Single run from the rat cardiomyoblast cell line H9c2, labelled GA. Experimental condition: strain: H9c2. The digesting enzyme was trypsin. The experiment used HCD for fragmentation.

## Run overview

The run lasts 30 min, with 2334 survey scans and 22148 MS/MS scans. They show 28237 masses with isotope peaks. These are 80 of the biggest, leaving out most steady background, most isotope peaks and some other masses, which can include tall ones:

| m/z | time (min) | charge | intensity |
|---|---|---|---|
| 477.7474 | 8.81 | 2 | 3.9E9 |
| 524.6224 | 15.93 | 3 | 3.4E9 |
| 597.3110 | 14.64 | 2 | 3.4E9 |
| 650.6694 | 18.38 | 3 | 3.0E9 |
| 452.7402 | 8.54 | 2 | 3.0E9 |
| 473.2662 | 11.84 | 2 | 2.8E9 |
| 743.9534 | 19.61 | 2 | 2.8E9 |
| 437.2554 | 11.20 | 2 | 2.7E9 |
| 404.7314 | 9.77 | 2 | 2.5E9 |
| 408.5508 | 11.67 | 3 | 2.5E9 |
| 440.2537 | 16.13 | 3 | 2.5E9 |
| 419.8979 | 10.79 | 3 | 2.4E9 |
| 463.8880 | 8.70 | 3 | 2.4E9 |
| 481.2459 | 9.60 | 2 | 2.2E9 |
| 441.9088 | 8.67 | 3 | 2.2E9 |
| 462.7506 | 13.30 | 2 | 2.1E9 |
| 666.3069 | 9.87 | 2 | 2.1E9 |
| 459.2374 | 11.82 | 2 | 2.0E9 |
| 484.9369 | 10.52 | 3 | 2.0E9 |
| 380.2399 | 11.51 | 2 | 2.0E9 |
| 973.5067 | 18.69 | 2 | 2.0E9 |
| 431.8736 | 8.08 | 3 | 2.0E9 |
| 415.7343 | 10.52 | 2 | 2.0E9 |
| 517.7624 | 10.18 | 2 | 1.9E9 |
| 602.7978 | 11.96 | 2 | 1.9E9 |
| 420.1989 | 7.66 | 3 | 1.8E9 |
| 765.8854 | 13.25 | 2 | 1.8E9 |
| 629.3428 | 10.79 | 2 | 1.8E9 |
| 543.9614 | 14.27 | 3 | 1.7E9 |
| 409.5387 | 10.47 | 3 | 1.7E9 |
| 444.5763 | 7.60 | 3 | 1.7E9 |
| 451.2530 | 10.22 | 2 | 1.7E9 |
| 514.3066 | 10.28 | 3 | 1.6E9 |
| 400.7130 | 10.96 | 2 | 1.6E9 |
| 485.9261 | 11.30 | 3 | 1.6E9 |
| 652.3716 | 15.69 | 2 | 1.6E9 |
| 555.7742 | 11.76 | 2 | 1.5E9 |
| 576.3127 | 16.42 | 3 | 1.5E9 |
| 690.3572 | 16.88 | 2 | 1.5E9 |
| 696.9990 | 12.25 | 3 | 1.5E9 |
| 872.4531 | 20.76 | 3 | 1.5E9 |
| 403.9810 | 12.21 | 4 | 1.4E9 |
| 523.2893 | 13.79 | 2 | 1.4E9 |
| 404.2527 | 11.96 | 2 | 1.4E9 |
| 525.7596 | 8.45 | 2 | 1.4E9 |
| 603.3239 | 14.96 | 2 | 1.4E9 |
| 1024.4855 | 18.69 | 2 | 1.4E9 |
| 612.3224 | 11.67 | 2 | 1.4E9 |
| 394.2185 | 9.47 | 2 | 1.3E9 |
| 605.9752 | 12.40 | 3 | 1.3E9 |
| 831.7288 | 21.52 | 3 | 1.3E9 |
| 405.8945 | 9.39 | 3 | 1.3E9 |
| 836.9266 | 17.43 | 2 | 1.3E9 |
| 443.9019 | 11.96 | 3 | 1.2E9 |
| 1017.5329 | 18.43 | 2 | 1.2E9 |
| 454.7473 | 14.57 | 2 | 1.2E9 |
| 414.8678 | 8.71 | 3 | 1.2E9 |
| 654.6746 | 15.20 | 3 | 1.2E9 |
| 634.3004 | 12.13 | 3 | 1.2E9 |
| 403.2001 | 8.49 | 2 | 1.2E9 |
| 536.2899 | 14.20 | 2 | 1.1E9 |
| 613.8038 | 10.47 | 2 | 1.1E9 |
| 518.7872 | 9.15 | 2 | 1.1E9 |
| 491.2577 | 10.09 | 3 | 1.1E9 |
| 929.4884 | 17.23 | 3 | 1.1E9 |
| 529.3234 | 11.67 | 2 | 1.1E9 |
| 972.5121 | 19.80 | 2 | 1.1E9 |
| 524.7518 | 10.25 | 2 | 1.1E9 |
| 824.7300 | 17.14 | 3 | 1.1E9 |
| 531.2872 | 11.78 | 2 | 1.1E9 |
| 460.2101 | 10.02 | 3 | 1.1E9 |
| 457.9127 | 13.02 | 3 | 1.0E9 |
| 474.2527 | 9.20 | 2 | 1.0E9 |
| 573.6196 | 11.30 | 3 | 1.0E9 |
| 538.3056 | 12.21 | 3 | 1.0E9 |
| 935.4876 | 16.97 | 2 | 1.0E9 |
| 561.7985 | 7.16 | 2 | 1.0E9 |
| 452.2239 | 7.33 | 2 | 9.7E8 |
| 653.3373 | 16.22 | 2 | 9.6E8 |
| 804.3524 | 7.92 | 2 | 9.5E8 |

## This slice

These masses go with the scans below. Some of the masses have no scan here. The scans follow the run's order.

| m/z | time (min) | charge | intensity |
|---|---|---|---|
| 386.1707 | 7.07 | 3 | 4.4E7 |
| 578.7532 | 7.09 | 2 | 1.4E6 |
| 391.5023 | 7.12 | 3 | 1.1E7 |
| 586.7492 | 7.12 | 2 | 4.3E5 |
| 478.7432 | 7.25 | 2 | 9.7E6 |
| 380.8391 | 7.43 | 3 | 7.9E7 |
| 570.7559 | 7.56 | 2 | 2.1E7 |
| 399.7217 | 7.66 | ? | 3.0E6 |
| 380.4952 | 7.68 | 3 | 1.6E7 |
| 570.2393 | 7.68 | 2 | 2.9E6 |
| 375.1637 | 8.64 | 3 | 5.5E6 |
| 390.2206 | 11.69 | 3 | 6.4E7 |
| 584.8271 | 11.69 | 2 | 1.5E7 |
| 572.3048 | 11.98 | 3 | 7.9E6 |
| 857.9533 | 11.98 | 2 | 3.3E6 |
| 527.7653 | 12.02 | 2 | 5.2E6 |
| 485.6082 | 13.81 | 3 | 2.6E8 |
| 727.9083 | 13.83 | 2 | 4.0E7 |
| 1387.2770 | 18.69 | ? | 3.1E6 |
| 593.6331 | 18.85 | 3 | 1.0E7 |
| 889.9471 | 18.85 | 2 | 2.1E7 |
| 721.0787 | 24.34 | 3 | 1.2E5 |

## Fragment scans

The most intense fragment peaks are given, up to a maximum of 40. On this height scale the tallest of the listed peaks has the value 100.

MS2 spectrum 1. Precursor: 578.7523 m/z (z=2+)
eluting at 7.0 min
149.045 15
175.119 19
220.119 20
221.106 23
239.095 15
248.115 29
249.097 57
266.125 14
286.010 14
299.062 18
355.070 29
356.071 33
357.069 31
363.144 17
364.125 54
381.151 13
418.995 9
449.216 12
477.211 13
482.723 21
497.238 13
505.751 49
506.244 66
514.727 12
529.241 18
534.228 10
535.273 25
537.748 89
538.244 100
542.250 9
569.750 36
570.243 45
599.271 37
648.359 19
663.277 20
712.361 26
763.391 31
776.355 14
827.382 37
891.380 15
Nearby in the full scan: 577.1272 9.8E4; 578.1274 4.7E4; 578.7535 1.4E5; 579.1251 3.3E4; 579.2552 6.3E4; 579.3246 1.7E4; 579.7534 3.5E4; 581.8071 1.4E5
Annotated peaks:
m/z 175.119: y1 +R
m/z 663.277: y5
m/z 776.355: y6 +L
m/z 891.380: y7 +D
m/z 514.727: y8^2+ +H
m/z 266.125: b2 +QH
m/z 381.151: b3 +D
m/z 542.250: y4-CH4SO
m/z 599.271: y5-CH4SO
m/z 712.361: y6-CH4SO
m/z 827.382: y7-CH4SO
m/z 482.723: y8-CH4SO^2+
m/z 248.115: b2-H2O
m/z 249.097: b2-NH3
m/z 363.144: b3-H2O
m/z 364.125: b3-NH3
m/z 477.211: b4-NH3
m/z 534.228: b5-NH3
m/z 569.750: p-H2O^2+
m/z 570.243: p-NH3^2+
First choice: QHDLGHM(+15.99)M(+15.99)R
Estimated confidence: near certain

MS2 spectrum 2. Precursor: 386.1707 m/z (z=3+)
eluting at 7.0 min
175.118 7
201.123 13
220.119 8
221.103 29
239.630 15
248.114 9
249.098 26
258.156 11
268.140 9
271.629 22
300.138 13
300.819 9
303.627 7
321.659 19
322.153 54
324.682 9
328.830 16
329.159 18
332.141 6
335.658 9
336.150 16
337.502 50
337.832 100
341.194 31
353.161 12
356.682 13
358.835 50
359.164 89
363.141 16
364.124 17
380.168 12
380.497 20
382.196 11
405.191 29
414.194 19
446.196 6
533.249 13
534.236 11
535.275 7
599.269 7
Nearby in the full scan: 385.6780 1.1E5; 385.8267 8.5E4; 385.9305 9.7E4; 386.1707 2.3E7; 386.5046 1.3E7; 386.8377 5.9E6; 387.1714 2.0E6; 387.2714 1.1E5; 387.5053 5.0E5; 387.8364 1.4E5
Annotated peaks:
m/z 175.118: y1 +R
m/z 322.153: y2 +M(+15.99)
m/z 303.627: y4^2+ +HM(+15.99)
m/z 332.141: y5^2+ +G
m/z 446.196: y7^2+ +DL
m/z 258.156: y2-CH4SO
m/z 405.191: y3-CH4SO
m/z 271.629: y4-CH4SO^2+
m/z 599.269: y5-CH4SO
m/z 300.138: y5-CH4SO^2+
m/z 414.194: y7-CH4SO^2+
m/z 248.114: b2-H2O
m/z 249.098: b2-NH3
m/z 363.141: b3-H2O
m/z 364.124: b3-NH3
m/z 533.249: b5-H2O
m/z 335.658: b6-H2O^2+
m/z 336.150: b6-NH3^2+
m/z 380.168: p-H2O^3+
m/z 380.497: p-NH3^3+
First choice: QHDLGHM(+15.99)M(+15.99)R
Estimated confidence: near certain

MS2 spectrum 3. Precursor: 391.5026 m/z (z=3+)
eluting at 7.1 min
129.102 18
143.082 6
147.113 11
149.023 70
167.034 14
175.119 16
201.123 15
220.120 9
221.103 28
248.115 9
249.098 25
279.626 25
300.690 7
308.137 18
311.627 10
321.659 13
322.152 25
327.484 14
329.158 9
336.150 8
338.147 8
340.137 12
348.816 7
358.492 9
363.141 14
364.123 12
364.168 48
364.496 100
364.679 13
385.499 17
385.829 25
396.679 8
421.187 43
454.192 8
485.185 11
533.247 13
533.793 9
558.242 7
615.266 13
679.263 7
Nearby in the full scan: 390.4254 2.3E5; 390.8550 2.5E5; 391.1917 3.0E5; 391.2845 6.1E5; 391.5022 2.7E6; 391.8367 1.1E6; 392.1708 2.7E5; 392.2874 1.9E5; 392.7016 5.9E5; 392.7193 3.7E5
Against scan 2, the neutral mass is about 16.00 Da heavier. Shared peaks include scan 2's y1 and y2. Moved by the same mass, divided by the ion's charge: that scan's y4^2+ to 311.627, y5^2+ to 340.137, y7^2+ to 454.192.
Annotated peaks:
m/z 175.119: y1 +R
m/z 322.152: y2 +M(+15.99)
m/z 485.185: y3 +M(+31.99)
m/z 311.627: y4^2+ +H
m/z 679.263: y5 +G
m/z 340.137: y5^2+
m/z 396.679: y6^2+ +L
m/z 454.192: y7^2+ +D
m/z 348.816: y8^3+ +H
m/z 421.187: y3-CH4SO
m/z 558.242: y4-CH4SO
m/z 279.626: y4-CH4SO^2+
m/z 615.266: y5-CH4SO
m/z 308.137: y5-CH4SO^2+
m/z 364.679: y6-CH4SO^2+
m/z 248.115: b2-H2O
m/z 249.098: b2-NH3
m/z 363.141: b3-H2O
m/z 364.123: b3-NH3
m/z 533.247: b5-H2O
m/z 336.150: b6-NH3^2+
m/z 385.499: p-H2O^3+
m/z 385.829: p-NH3^3+
First choice: QHDLGHM(+31.99)M(+15.99)R
Estimated confidence: very likely

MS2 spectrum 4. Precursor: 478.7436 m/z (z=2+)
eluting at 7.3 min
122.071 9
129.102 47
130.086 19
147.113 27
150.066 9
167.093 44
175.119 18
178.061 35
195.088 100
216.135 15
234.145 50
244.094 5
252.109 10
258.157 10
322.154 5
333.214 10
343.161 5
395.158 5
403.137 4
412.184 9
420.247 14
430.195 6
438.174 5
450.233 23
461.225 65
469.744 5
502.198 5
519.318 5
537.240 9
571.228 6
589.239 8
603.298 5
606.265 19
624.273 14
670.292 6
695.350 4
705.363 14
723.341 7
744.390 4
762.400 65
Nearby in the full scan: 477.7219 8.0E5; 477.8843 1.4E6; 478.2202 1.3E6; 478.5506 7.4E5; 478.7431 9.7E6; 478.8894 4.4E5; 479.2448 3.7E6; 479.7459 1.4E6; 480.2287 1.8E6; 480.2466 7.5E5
Annotated peaks:
m/z 147.113: y1 +K
m/z 234.145: y2 +S
m/z 333.214: y3 +V
m/z 420.247: y4 +S
m/z 519.318: y5 +V
m/z 762.400: y8 +GGE
m/z 450.233: y9^2+ +H
m/z 195.088: b2 +GH
m/z 252.109: b3 +G
m/z 438.174: b5 +GE
m/z 537.240: b6 +V
m/z 624.273: b7 +S
m/z 723.341: b8 +V
m/z 129.102: y1-H2O
m/z 130.086: y1-NH3
m/z 216.135: y2-H2O
m/z 744.390: y8-H2O
m/z 606.265: b7-H2O
m/z 167.093: a2
m/z 695.350: a8
m/z 469.744: p-H2O^2+
m/z 244.094: internal GGE
m/z 343.161: internal GGEV
First choice: GHGGEVSVSK
Estimated confidence: near certain

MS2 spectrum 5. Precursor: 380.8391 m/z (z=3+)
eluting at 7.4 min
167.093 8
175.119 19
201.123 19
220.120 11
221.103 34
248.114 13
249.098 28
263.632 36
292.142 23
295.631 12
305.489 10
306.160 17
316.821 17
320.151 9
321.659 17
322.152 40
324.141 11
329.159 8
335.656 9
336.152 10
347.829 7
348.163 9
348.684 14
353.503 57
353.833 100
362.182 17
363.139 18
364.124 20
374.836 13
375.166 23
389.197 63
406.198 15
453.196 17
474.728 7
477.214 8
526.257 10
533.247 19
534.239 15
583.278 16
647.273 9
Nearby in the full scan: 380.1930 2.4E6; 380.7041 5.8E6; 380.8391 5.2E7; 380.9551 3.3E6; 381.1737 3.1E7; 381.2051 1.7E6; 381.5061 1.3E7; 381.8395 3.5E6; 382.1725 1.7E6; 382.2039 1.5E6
Compared with scan 2, this peptide measures about 15.99 Da lighter. Shared peaks include that scan's y1. Shifted by that mass, divided by the ion's charge: that scan's y2 to 306.160, y4^2+ to 295.631, y5^2+ to 324.141.
Annotated peaks:
m/z 175.119: y1 +R
m/z 306.160: y2 +M
m/z 453.196: y3 +M(+15.99)
m/z 295.631: y4^2+ +H
m/z 647.273: y5 +G
m/z 324.141: y5^2+
m/z 389.197: y3-CH4SO
m/z 526.257: y4-CH4SO
m/z 263.632: y4-CH4SO^2+
m/z 583.278: y5-CH4SO
m/z 292.142: y5-CH4SO^2+
m/z 248.114: b2-H2O
m/z 249.098: b2-NH3
m/z 363.139: b3-H2O
m/z 364.124: b3-NH3
m/z 477.214: b4-NH3
m/z 533.247: b5-H2O
m/z 335.656: b6-H2O^2+
m/z 336.152: b6-NH3^2+
m/z 374.836: p-H2O^3+
m/z 375.166: p-NH3^3+
First choice: QHDLGHM(+15.99)MR
Estimated confidence: likely
Could also be: QHDLGHMM(+15.99)R [long shot]
The doubt is over which residue is modified.

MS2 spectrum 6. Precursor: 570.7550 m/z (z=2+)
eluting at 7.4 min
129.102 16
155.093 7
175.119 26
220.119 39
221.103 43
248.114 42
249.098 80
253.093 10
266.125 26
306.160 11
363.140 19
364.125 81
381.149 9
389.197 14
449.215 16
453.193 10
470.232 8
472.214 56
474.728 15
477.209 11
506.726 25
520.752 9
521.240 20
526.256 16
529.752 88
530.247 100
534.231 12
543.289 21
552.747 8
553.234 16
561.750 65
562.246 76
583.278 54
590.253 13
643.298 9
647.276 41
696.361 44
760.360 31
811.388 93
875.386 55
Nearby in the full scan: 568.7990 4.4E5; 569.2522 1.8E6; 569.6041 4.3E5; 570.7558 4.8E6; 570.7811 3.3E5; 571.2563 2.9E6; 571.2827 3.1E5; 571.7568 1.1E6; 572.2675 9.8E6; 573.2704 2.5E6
Compared with scan 1, the neutral mass is about 15.99 Da lighter. Recurring here: that scan's b2, b3 and y1. Shifted by that mass, divided by the ion's charge: scan 1's y5 to 647.276, y6 to 760.360, y7 to 875.386, y8^2+ to 506.726.
Annotated peaks:
m/z 175.119: y1 +R
m/z 306.160: y2 +M
m/z 453.193: y3 +M(+15.99)
m/z 590.253: y4 +H
m/z 647.276: y5 +G
m/z 760.360: y6 +L
m/z 875.386: y7 +D
m/z 506.726: y8^2+ +H
m/z 266.125: b2 +QH
m/z 381.149: b3 +D
m/z 389.197: y3-CH4SO
m/z 526.256: y4-CH4SO
m/z 583.278: y5-CH4SO
m/z 696.361: y6-CH4SO
m/z 811.388: y7-CH4SO
m/z 474.728: y8-CH4SO^2+
m/z 248.114: b2-H2O
m/z 249.098: b2-NH3
m/z 363.140: b3-H2O
m/z 364.125: b3-NH3
m/z 477.209: b4-NH3
m/z 534.231: b5-NH3
m/z 561.750: p-H2O^2+
m/z 562.246: p-NH3^2+
m/z 253.093: internal HD
First choice: QHDLGHM(+15.99)MR
Estimated confidence: likely
Could also be: QHDLGHMM(+15.99)R [long shot]
The doubt is over which residue is modified.

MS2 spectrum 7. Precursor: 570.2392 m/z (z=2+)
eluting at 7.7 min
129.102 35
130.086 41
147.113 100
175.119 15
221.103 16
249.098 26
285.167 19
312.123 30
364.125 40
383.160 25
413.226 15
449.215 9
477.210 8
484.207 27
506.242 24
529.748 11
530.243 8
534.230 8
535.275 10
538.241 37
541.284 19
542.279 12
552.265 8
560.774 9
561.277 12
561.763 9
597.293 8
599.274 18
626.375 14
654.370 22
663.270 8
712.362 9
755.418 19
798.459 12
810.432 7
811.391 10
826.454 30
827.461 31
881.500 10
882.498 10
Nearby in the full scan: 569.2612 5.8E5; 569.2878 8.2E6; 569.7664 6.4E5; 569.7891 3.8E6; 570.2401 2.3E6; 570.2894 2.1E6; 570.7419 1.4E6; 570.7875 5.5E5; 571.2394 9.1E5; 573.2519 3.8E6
Against scan 1, this peptide measures about 17.03 Da lighter. Shared peaks include that scan's y1 and y5. Moved by the same mass: scan 1's b2 to 249.098, b3 to 364.125.
Annotated peaks:
m/z 175.119: y1 +R
m/z 663.270: y5
m/z 249.098: b2 +(-17.03)-QH
m/z 364.125: b3 +D
m/z 477.210: b4 +L
m/z 534.230: b5 +G
m/z 599.274: y5-CH4SO
m/z 221.103: a2
m/z 449.215: a4
m/z 538.241: p-CH4SO^2+
First choice: (-17.03)-QHDLGHM(+15.99)M(+15.99)R
Estimated confidence: near certain

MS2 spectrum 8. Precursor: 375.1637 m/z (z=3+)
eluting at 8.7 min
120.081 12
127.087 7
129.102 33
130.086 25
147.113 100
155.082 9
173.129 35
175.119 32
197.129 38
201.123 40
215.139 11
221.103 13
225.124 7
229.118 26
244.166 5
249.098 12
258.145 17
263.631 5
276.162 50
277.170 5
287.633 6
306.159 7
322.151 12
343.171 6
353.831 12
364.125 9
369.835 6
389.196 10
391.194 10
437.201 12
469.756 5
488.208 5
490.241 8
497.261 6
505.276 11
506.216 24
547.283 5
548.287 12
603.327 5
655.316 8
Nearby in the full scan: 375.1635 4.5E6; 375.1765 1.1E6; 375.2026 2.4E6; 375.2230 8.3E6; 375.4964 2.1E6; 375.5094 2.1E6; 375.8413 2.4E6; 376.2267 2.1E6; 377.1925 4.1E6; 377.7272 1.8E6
Relative to scan 7, the neutral mass is about 15.99 Da lighter. The peaks in common include that scan's b2, b3 and y1.
Annotated peaks:
m/z 175.119: y1 +R
m/z 306.159: y2 +M
m/z 249.098: b2 +(-17.03)-QH
m/z 364.125: b3 +D
m/z 389.196: y3-CH4SO
m/z 221.103: a2
m/z 353.831: p-CH4SO^3+
First choice: (-17.03)-QHDLGHM(+15.99)MR
Estimated confidence: toss-up
Could also be: (-17.03)-QHDLGHMM(+15.99)R [long shot]
The doubt is over which residue is modified.

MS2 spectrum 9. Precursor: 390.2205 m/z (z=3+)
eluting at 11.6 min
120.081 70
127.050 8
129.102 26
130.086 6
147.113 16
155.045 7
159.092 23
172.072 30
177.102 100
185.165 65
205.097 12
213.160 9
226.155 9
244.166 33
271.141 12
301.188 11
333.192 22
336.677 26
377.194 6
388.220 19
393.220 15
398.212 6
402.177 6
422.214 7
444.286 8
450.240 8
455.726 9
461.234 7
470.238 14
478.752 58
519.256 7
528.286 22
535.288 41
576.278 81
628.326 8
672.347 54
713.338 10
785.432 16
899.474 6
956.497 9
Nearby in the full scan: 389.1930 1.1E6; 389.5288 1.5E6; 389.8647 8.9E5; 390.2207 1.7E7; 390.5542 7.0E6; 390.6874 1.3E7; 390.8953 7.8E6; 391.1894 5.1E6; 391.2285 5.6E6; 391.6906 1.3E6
Annotated peaks:
m/z 147.113: y1 +K
m/z 244.166: y2 +P
m/z 301.188: y3 +G
m/z 388.220: y4 +S
m/z 535.288: y5 +F
m/z 672.347: y6 +H
m/z 336.677: y6^2+
m/z 785.432: y7 +L
m/z 393.220: y7^2+
m/z 899.474: y8 +N
m/z 450.240: y8^2+
m/z 956.497: y9 +G
m/z 478.752: y9^2+
m/z 528.286: y10^2+ +V
m/z 213.160: b2 +LV
m/z 129.102: y1-H2O
m/z 130.086: y1-NH3
m/z 226.155: y2-H2O
m/z 470.238: y9-NH3^2+
m/z 185.165: a2
m/z 172.072: internal GN
m/z 271.141: internal VGN
m/z 422.214: internal GNLH
m/z 120.081: immonium F
First choice: LVGNLHFSGPK
Estimated confidence: near certain

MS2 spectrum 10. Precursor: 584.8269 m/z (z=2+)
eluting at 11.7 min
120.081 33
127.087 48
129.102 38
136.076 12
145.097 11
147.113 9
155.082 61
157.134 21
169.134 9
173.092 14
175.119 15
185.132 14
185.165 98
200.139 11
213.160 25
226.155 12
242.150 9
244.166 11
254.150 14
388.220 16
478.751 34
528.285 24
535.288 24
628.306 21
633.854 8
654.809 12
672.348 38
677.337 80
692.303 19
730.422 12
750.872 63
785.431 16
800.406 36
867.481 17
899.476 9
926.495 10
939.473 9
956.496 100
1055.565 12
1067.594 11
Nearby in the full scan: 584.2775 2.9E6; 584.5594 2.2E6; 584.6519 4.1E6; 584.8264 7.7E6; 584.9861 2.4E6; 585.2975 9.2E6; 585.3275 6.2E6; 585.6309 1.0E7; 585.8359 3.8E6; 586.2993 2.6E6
The same neutral mass as scan 9, at another charge and at about the same time. The peaks in common include that scan's y4, y5, y6, y7, y8, y9, y9^2+ and y10^2+.
Annotated peaks:
m/z 147.113: y1 +K
m/z 244.166: y2 +P
m/z 388.220: y4 +SG
m/z 535.288: y5 +F
m/z 672.348: y6 +H
m/z 785.431: y7 +L
m/z 899.476: y8 +N
m/z 956.496: y9 +G
m/z 478.751: y9^2+
m/z 1055.565: y10 +V
m/z 528.285: y10^2+
m/z 213.160: b2 +LV
m/z 129.102: y1-H2O
m/z 226.155: y2-H2O
m/z 939.473: y9-NH3
m/z 185.165: a2
m/z 127.087: internal GP-CO
m/z 155.082: internal GP
m/z 120.081: immonium F
First choice: LVGNLHFSGPK
Estimated confidence: near certain

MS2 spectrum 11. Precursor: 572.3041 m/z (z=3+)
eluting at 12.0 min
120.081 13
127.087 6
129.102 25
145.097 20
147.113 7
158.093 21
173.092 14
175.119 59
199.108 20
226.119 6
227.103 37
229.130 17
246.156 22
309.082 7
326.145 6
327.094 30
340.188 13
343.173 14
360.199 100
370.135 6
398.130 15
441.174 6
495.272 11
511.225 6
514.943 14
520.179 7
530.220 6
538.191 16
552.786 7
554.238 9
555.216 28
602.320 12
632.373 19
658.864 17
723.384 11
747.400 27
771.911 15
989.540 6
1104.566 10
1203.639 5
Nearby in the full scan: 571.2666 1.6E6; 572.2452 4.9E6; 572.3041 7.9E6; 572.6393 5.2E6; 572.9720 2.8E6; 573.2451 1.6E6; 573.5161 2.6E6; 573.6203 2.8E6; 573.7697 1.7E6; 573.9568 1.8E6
Annotated peaks:
m/z 175.119: y1 +R
m/z 632.373: y6
m/z 747.400: y7 +D
m/z 989.540: y9 +NK
m/z 495.272: y9^2+
m/z 1104.566: y10 +D
m/z 552.786: y10^2+
m/z 1203.639: y11 +V
m/z 602.320: y11^2+
m/z 658.864: y12^2+ +I
m/z 723.384: y13^2+ +E
m/z 771.911: y14^2+ +P
m/z 514.943: y14^3+
m/z 173.092: b2 +AT
m/z 158.093: y1-NH3
m/z 145.097: a2
m/z 340.188: internal PEI
First choice: ATPEIVDNKDGTVTVR
Estimated confidence: near certain

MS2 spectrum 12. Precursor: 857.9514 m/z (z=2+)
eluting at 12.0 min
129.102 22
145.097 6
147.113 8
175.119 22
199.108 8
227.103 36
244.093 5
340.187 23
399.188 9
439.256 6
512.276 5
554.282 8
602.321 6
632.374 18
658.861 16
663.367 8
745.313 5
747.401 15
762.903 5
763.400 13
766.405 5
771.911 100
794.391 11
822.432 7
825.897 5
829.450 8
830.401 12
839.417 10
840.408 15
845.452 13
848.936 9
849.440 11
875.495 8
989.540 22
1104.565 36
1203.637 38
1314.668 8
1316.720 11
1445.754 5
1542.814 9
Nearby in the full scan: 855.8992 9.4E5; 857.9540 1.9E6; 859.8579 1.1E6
Same neutral mass as scan 11, at another charge and at about the same time. Shared peaks include that scan's y6, y7, y9, y10, y11, y11^2+, y12^2+ and y14^2+.
Annotated peaks:
m/z 175.119: y1 +R
m/z 632.374: y6
m/z 747.401: y7 +D
m/z 875.495: y8 +K
m/z 989.540: y9 +N
m/z 1104.565: y10 +D
m/z 1203.637: y11 +V
m/z 602.321: y11^2+
m/z 1316.720: y12 +I
m/z 658.861: y12^2+
m/z 1445.754: y13 +E
m/z 1542.814: y14 +P
m/z 771.911: y14^2+
m/z 822.432: y15^2+ +T
m/z 399.188: b4
m/z 512.276: b5 +I
m/z 840.408: b8 +VDN
m/z 762.903: y14-H2O^2+
m/z 763.400: y14-NH3^2+
m/z 145.097: a2
m/z 849.440: p-NH3^2+
m/z 199.108: internal TP
m/z 227.103: internal PE
m/z 340.187: internal PEI
m/z 439.256: internal PEIV
m/z 554.282: internal PEIVD
First choice: ATPEIVDNKDGTVTVR
Estimated confidence: near certain

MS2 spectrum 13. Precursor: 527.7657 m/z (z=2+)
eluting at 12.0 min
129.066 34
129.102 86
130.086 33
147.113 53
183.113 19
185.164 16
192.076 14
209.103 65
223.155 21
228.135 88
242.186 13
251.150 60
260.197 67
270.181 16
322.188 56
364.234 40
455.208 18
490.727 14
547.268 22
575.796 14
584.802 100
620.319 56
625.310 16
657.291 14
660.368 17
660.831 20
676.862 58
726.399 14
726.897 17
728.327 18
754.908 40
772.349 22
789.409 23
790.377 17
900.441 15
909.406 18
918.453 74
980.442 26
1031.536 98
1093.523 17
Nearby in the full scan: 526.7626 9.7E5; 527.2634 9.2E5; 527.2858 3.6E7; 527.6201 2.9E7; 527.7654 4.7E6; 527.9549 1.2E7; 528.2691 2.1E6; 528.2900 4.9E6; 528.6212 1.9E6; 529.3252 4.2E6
Annotated peaks:
m/z 147.113: y1 +K
m/z 657.291: y5
m/z 728.327: y6 +A
m/z 228.135: b2 +LN
m/z 129.102: y1-H2O
m/z 130.086: y1-NH3
First choice: LNVAFM(+15.99)ESK
Estimated confidence: very likely
Another precursor seems to contribute: AGVLAHLEEERDLK (3+, m/z 527.29): b2 129.066, y2 260.197, y5 660.368, y6 789.409, y7 918.453, y8 1031.536

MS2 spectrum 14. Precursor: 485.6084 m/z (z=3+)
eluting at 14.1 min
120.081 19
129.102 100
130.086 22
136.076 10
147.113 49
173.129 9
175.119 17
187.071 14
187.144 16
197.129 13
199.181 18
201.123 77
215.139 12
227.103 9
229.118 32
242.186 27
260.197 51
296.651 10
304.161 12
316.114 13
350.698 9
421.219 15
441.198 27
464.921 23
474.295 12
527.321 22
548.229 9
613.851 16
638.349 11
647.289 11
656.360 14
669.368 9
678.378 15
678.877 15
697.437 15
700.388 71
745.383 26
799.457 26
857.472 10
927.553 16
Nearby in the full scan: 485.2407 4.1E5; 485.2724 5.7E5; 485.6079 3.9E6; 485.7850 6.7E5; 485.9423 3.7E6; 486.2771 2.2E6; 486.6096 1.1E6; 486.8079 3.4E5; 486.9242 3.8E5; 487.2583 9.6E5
Annotated peaks:
m/z 147.113: y1 +K
m/z 260.197: y2 +I
m/z 474.295: y4 +VD
m/z 700.388: y6 +PE
m/z 350.698: y6^2+
m/z 799.457: y7 +V
m/z 927.553: y8 +K
m/z 613.851: y11^2+ +GEI
m/z 678.378: y12^2+ +E
m/z 229.118: b2 +VE
m/z 656.360: b6
m/z 129.102: y1-H2O
m/z 130.086: y1-NH3
m/z 242.186: y2-H2O
m/z 669.368: y12-H2O^2+
m/z 638.349: b6-H2O
m/z 201.123: a2
m/z 187.071: internal EG
m/z 197.129: internal VP
m/z 227.103: internal PE
m/z 316.114: internal EGE
m/z 441.198: internal PEVD
m/z 678.877: y12^2+ isotope
First choice: VEGEIKVPEVDIK
Estimated confidence: very likely
Could also be: VEGEIKVPDVELK [long shot]
The fragments do not clearly separate these candidates.

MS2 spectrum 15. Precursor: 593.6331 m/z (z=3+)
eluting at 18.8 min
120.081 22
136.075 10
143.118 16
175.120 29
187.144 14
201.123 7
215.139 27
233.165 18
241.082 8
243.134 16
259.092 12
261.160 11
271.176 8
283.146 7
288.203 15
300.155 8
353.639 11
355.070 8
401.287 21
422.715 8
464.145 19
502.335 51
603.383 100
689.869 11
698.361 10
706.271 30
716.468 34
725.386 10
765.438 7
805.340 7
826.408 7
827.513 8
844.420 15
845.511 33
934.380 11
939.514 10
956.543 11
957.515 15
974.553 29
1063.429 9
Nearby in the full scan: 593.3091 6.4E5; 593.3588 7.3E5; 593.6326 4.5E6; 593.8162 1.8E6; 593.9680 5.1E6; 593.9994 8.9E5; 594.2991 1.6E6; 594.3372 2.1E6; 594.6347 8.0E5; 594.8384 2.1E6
Annotated peaks:
m/z 175.120: y1 +R
m/z 288.203: y2 +L
m/z 401.287: y3 +L
m/z 502.335: y4 +T
m/z 603.383: y5 +T
m/z 716.468: y6 +L
m/z 845.511: y7 +E
m/z 974.553: y8 +E
m/z 243.134: b2 +LE
m/z 706.271: b6
m/z 805.340: b7 +V
m/z 934.380: b8 +E
m/z 1063.429: b9 +E
m/z 271.176: y2-NH3
m/z 956.543: y8-H2O
m/z 215.139: a2
m/z 241.082: internal EE-H2O
m/z 259.092: internal EE
m/z 464.145: internal SM(+15.99)ND
First choice: LESM(+15.99)NDVEELTTLLR
Estimated confidence: near certain

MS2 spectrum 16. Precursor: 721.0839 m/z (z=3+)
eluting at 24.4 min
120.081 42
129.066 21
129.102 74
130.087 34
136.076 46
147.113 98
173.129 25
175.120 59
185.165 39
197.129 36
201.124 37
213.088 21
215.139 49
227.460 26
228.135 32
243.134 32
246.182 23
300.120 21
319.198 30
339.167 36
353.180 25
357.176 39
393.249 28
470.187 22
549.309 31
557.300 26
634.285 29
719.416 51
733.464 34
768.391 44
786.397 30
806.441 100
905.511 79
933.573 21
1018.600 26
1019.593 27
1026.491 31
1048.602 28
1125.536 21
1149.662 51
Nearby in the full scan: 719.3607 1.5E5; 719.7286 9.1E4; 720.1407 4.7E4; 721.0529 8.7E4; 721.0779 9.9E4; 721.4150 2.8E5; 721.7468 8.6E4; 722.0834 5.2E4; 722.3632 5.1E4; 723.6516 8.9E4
Annotated peaks:
m/z 147.113: y1 +K
m/z 246.182: y2 +V
m/z 393.249: y3 +F
m/z 197.129: y3^2+
m/z 733.464: y6 +LQV
m/z 933.573: y8 +SL
m/z 1048.602: y9 +D
m/z 1149.662: y10 +T
m/z 786.397: b7
m/z 129.102: y1-H2O
m/z 130.087: y1-NH3
m/z 353.180: b3-NH3
m/z 768.391: b7-H2O
m/z 120.081: immonium F
First choice: QQLETVSLLTDSLLQVFVK
Estimated confidence: very likely
Another precursor seems to contribute: EINLSPDSTSVIVSGLMVATK (3+, m/z 721.05): b2 243.134, y3 319.198, b3 357.176, y5 549.309, y7 719.416, y8 806.441, y9 905.511, y10 1018.600

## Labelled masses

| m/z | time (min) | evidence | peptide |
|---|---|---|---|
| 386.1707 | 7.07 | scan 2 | QHDLGHM(+15.99)M(+15.99)R |
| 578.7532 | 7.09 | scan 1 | QHDLGHM(+15.99)M(+15.99)R |
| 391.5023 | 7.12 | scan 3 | QHDLGHM(+31.99)M(+15.99)R |
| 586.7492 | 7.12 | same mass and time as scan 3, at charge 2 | QHDLGHM(+31.99)M(+15.99)R |
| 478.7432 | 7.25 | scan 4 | GHGGEVSVSK |
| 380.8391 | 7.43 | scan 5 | QHDLGHM(+15.99)MR (site uncertain) |
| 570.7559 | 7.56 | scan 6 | QHDLGHM(+15.99)MR (site uncertain) |
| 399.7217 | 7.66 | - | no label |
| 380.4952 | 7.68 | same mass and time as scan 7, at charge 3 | (-17.03)-QHDLGHM(+15.99)M(+15.99)R |
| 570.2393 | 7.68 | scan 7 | (-17.03)-QHDLGHM(+15.99)M(+15.99)R |
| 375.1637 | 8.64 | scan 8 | (-17.03)-QHDLGHM(+15.99)MR (site uncertain) |
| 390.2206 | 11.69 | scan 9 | LVGNLHFSGPK |
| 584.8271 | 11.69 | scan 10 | LVGNLHFSGPK |
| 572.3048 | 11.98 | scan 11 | ATPEIVDNKDGTVTVR |
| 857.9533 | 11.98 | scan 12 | ATPEIVDNKDGTVTVR |
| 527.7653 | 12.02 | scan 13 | LNVAFM(+15.99)ESK |
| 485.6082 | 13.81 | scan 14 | VEGEIKVPEVDIK |
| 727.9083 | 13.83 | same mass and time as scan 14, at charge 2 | VEGEIKVPEVDIK |
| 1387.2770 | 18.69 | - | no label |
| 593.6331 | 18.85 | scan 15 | LESM(+15.99)NDVEELTTLLR |
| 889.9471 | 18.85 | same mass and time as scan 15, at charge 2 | LESM(+15.99)NDVEELTTLLR |
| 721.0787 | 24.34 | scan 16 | QQLETVSLLTDSLLQVFVK |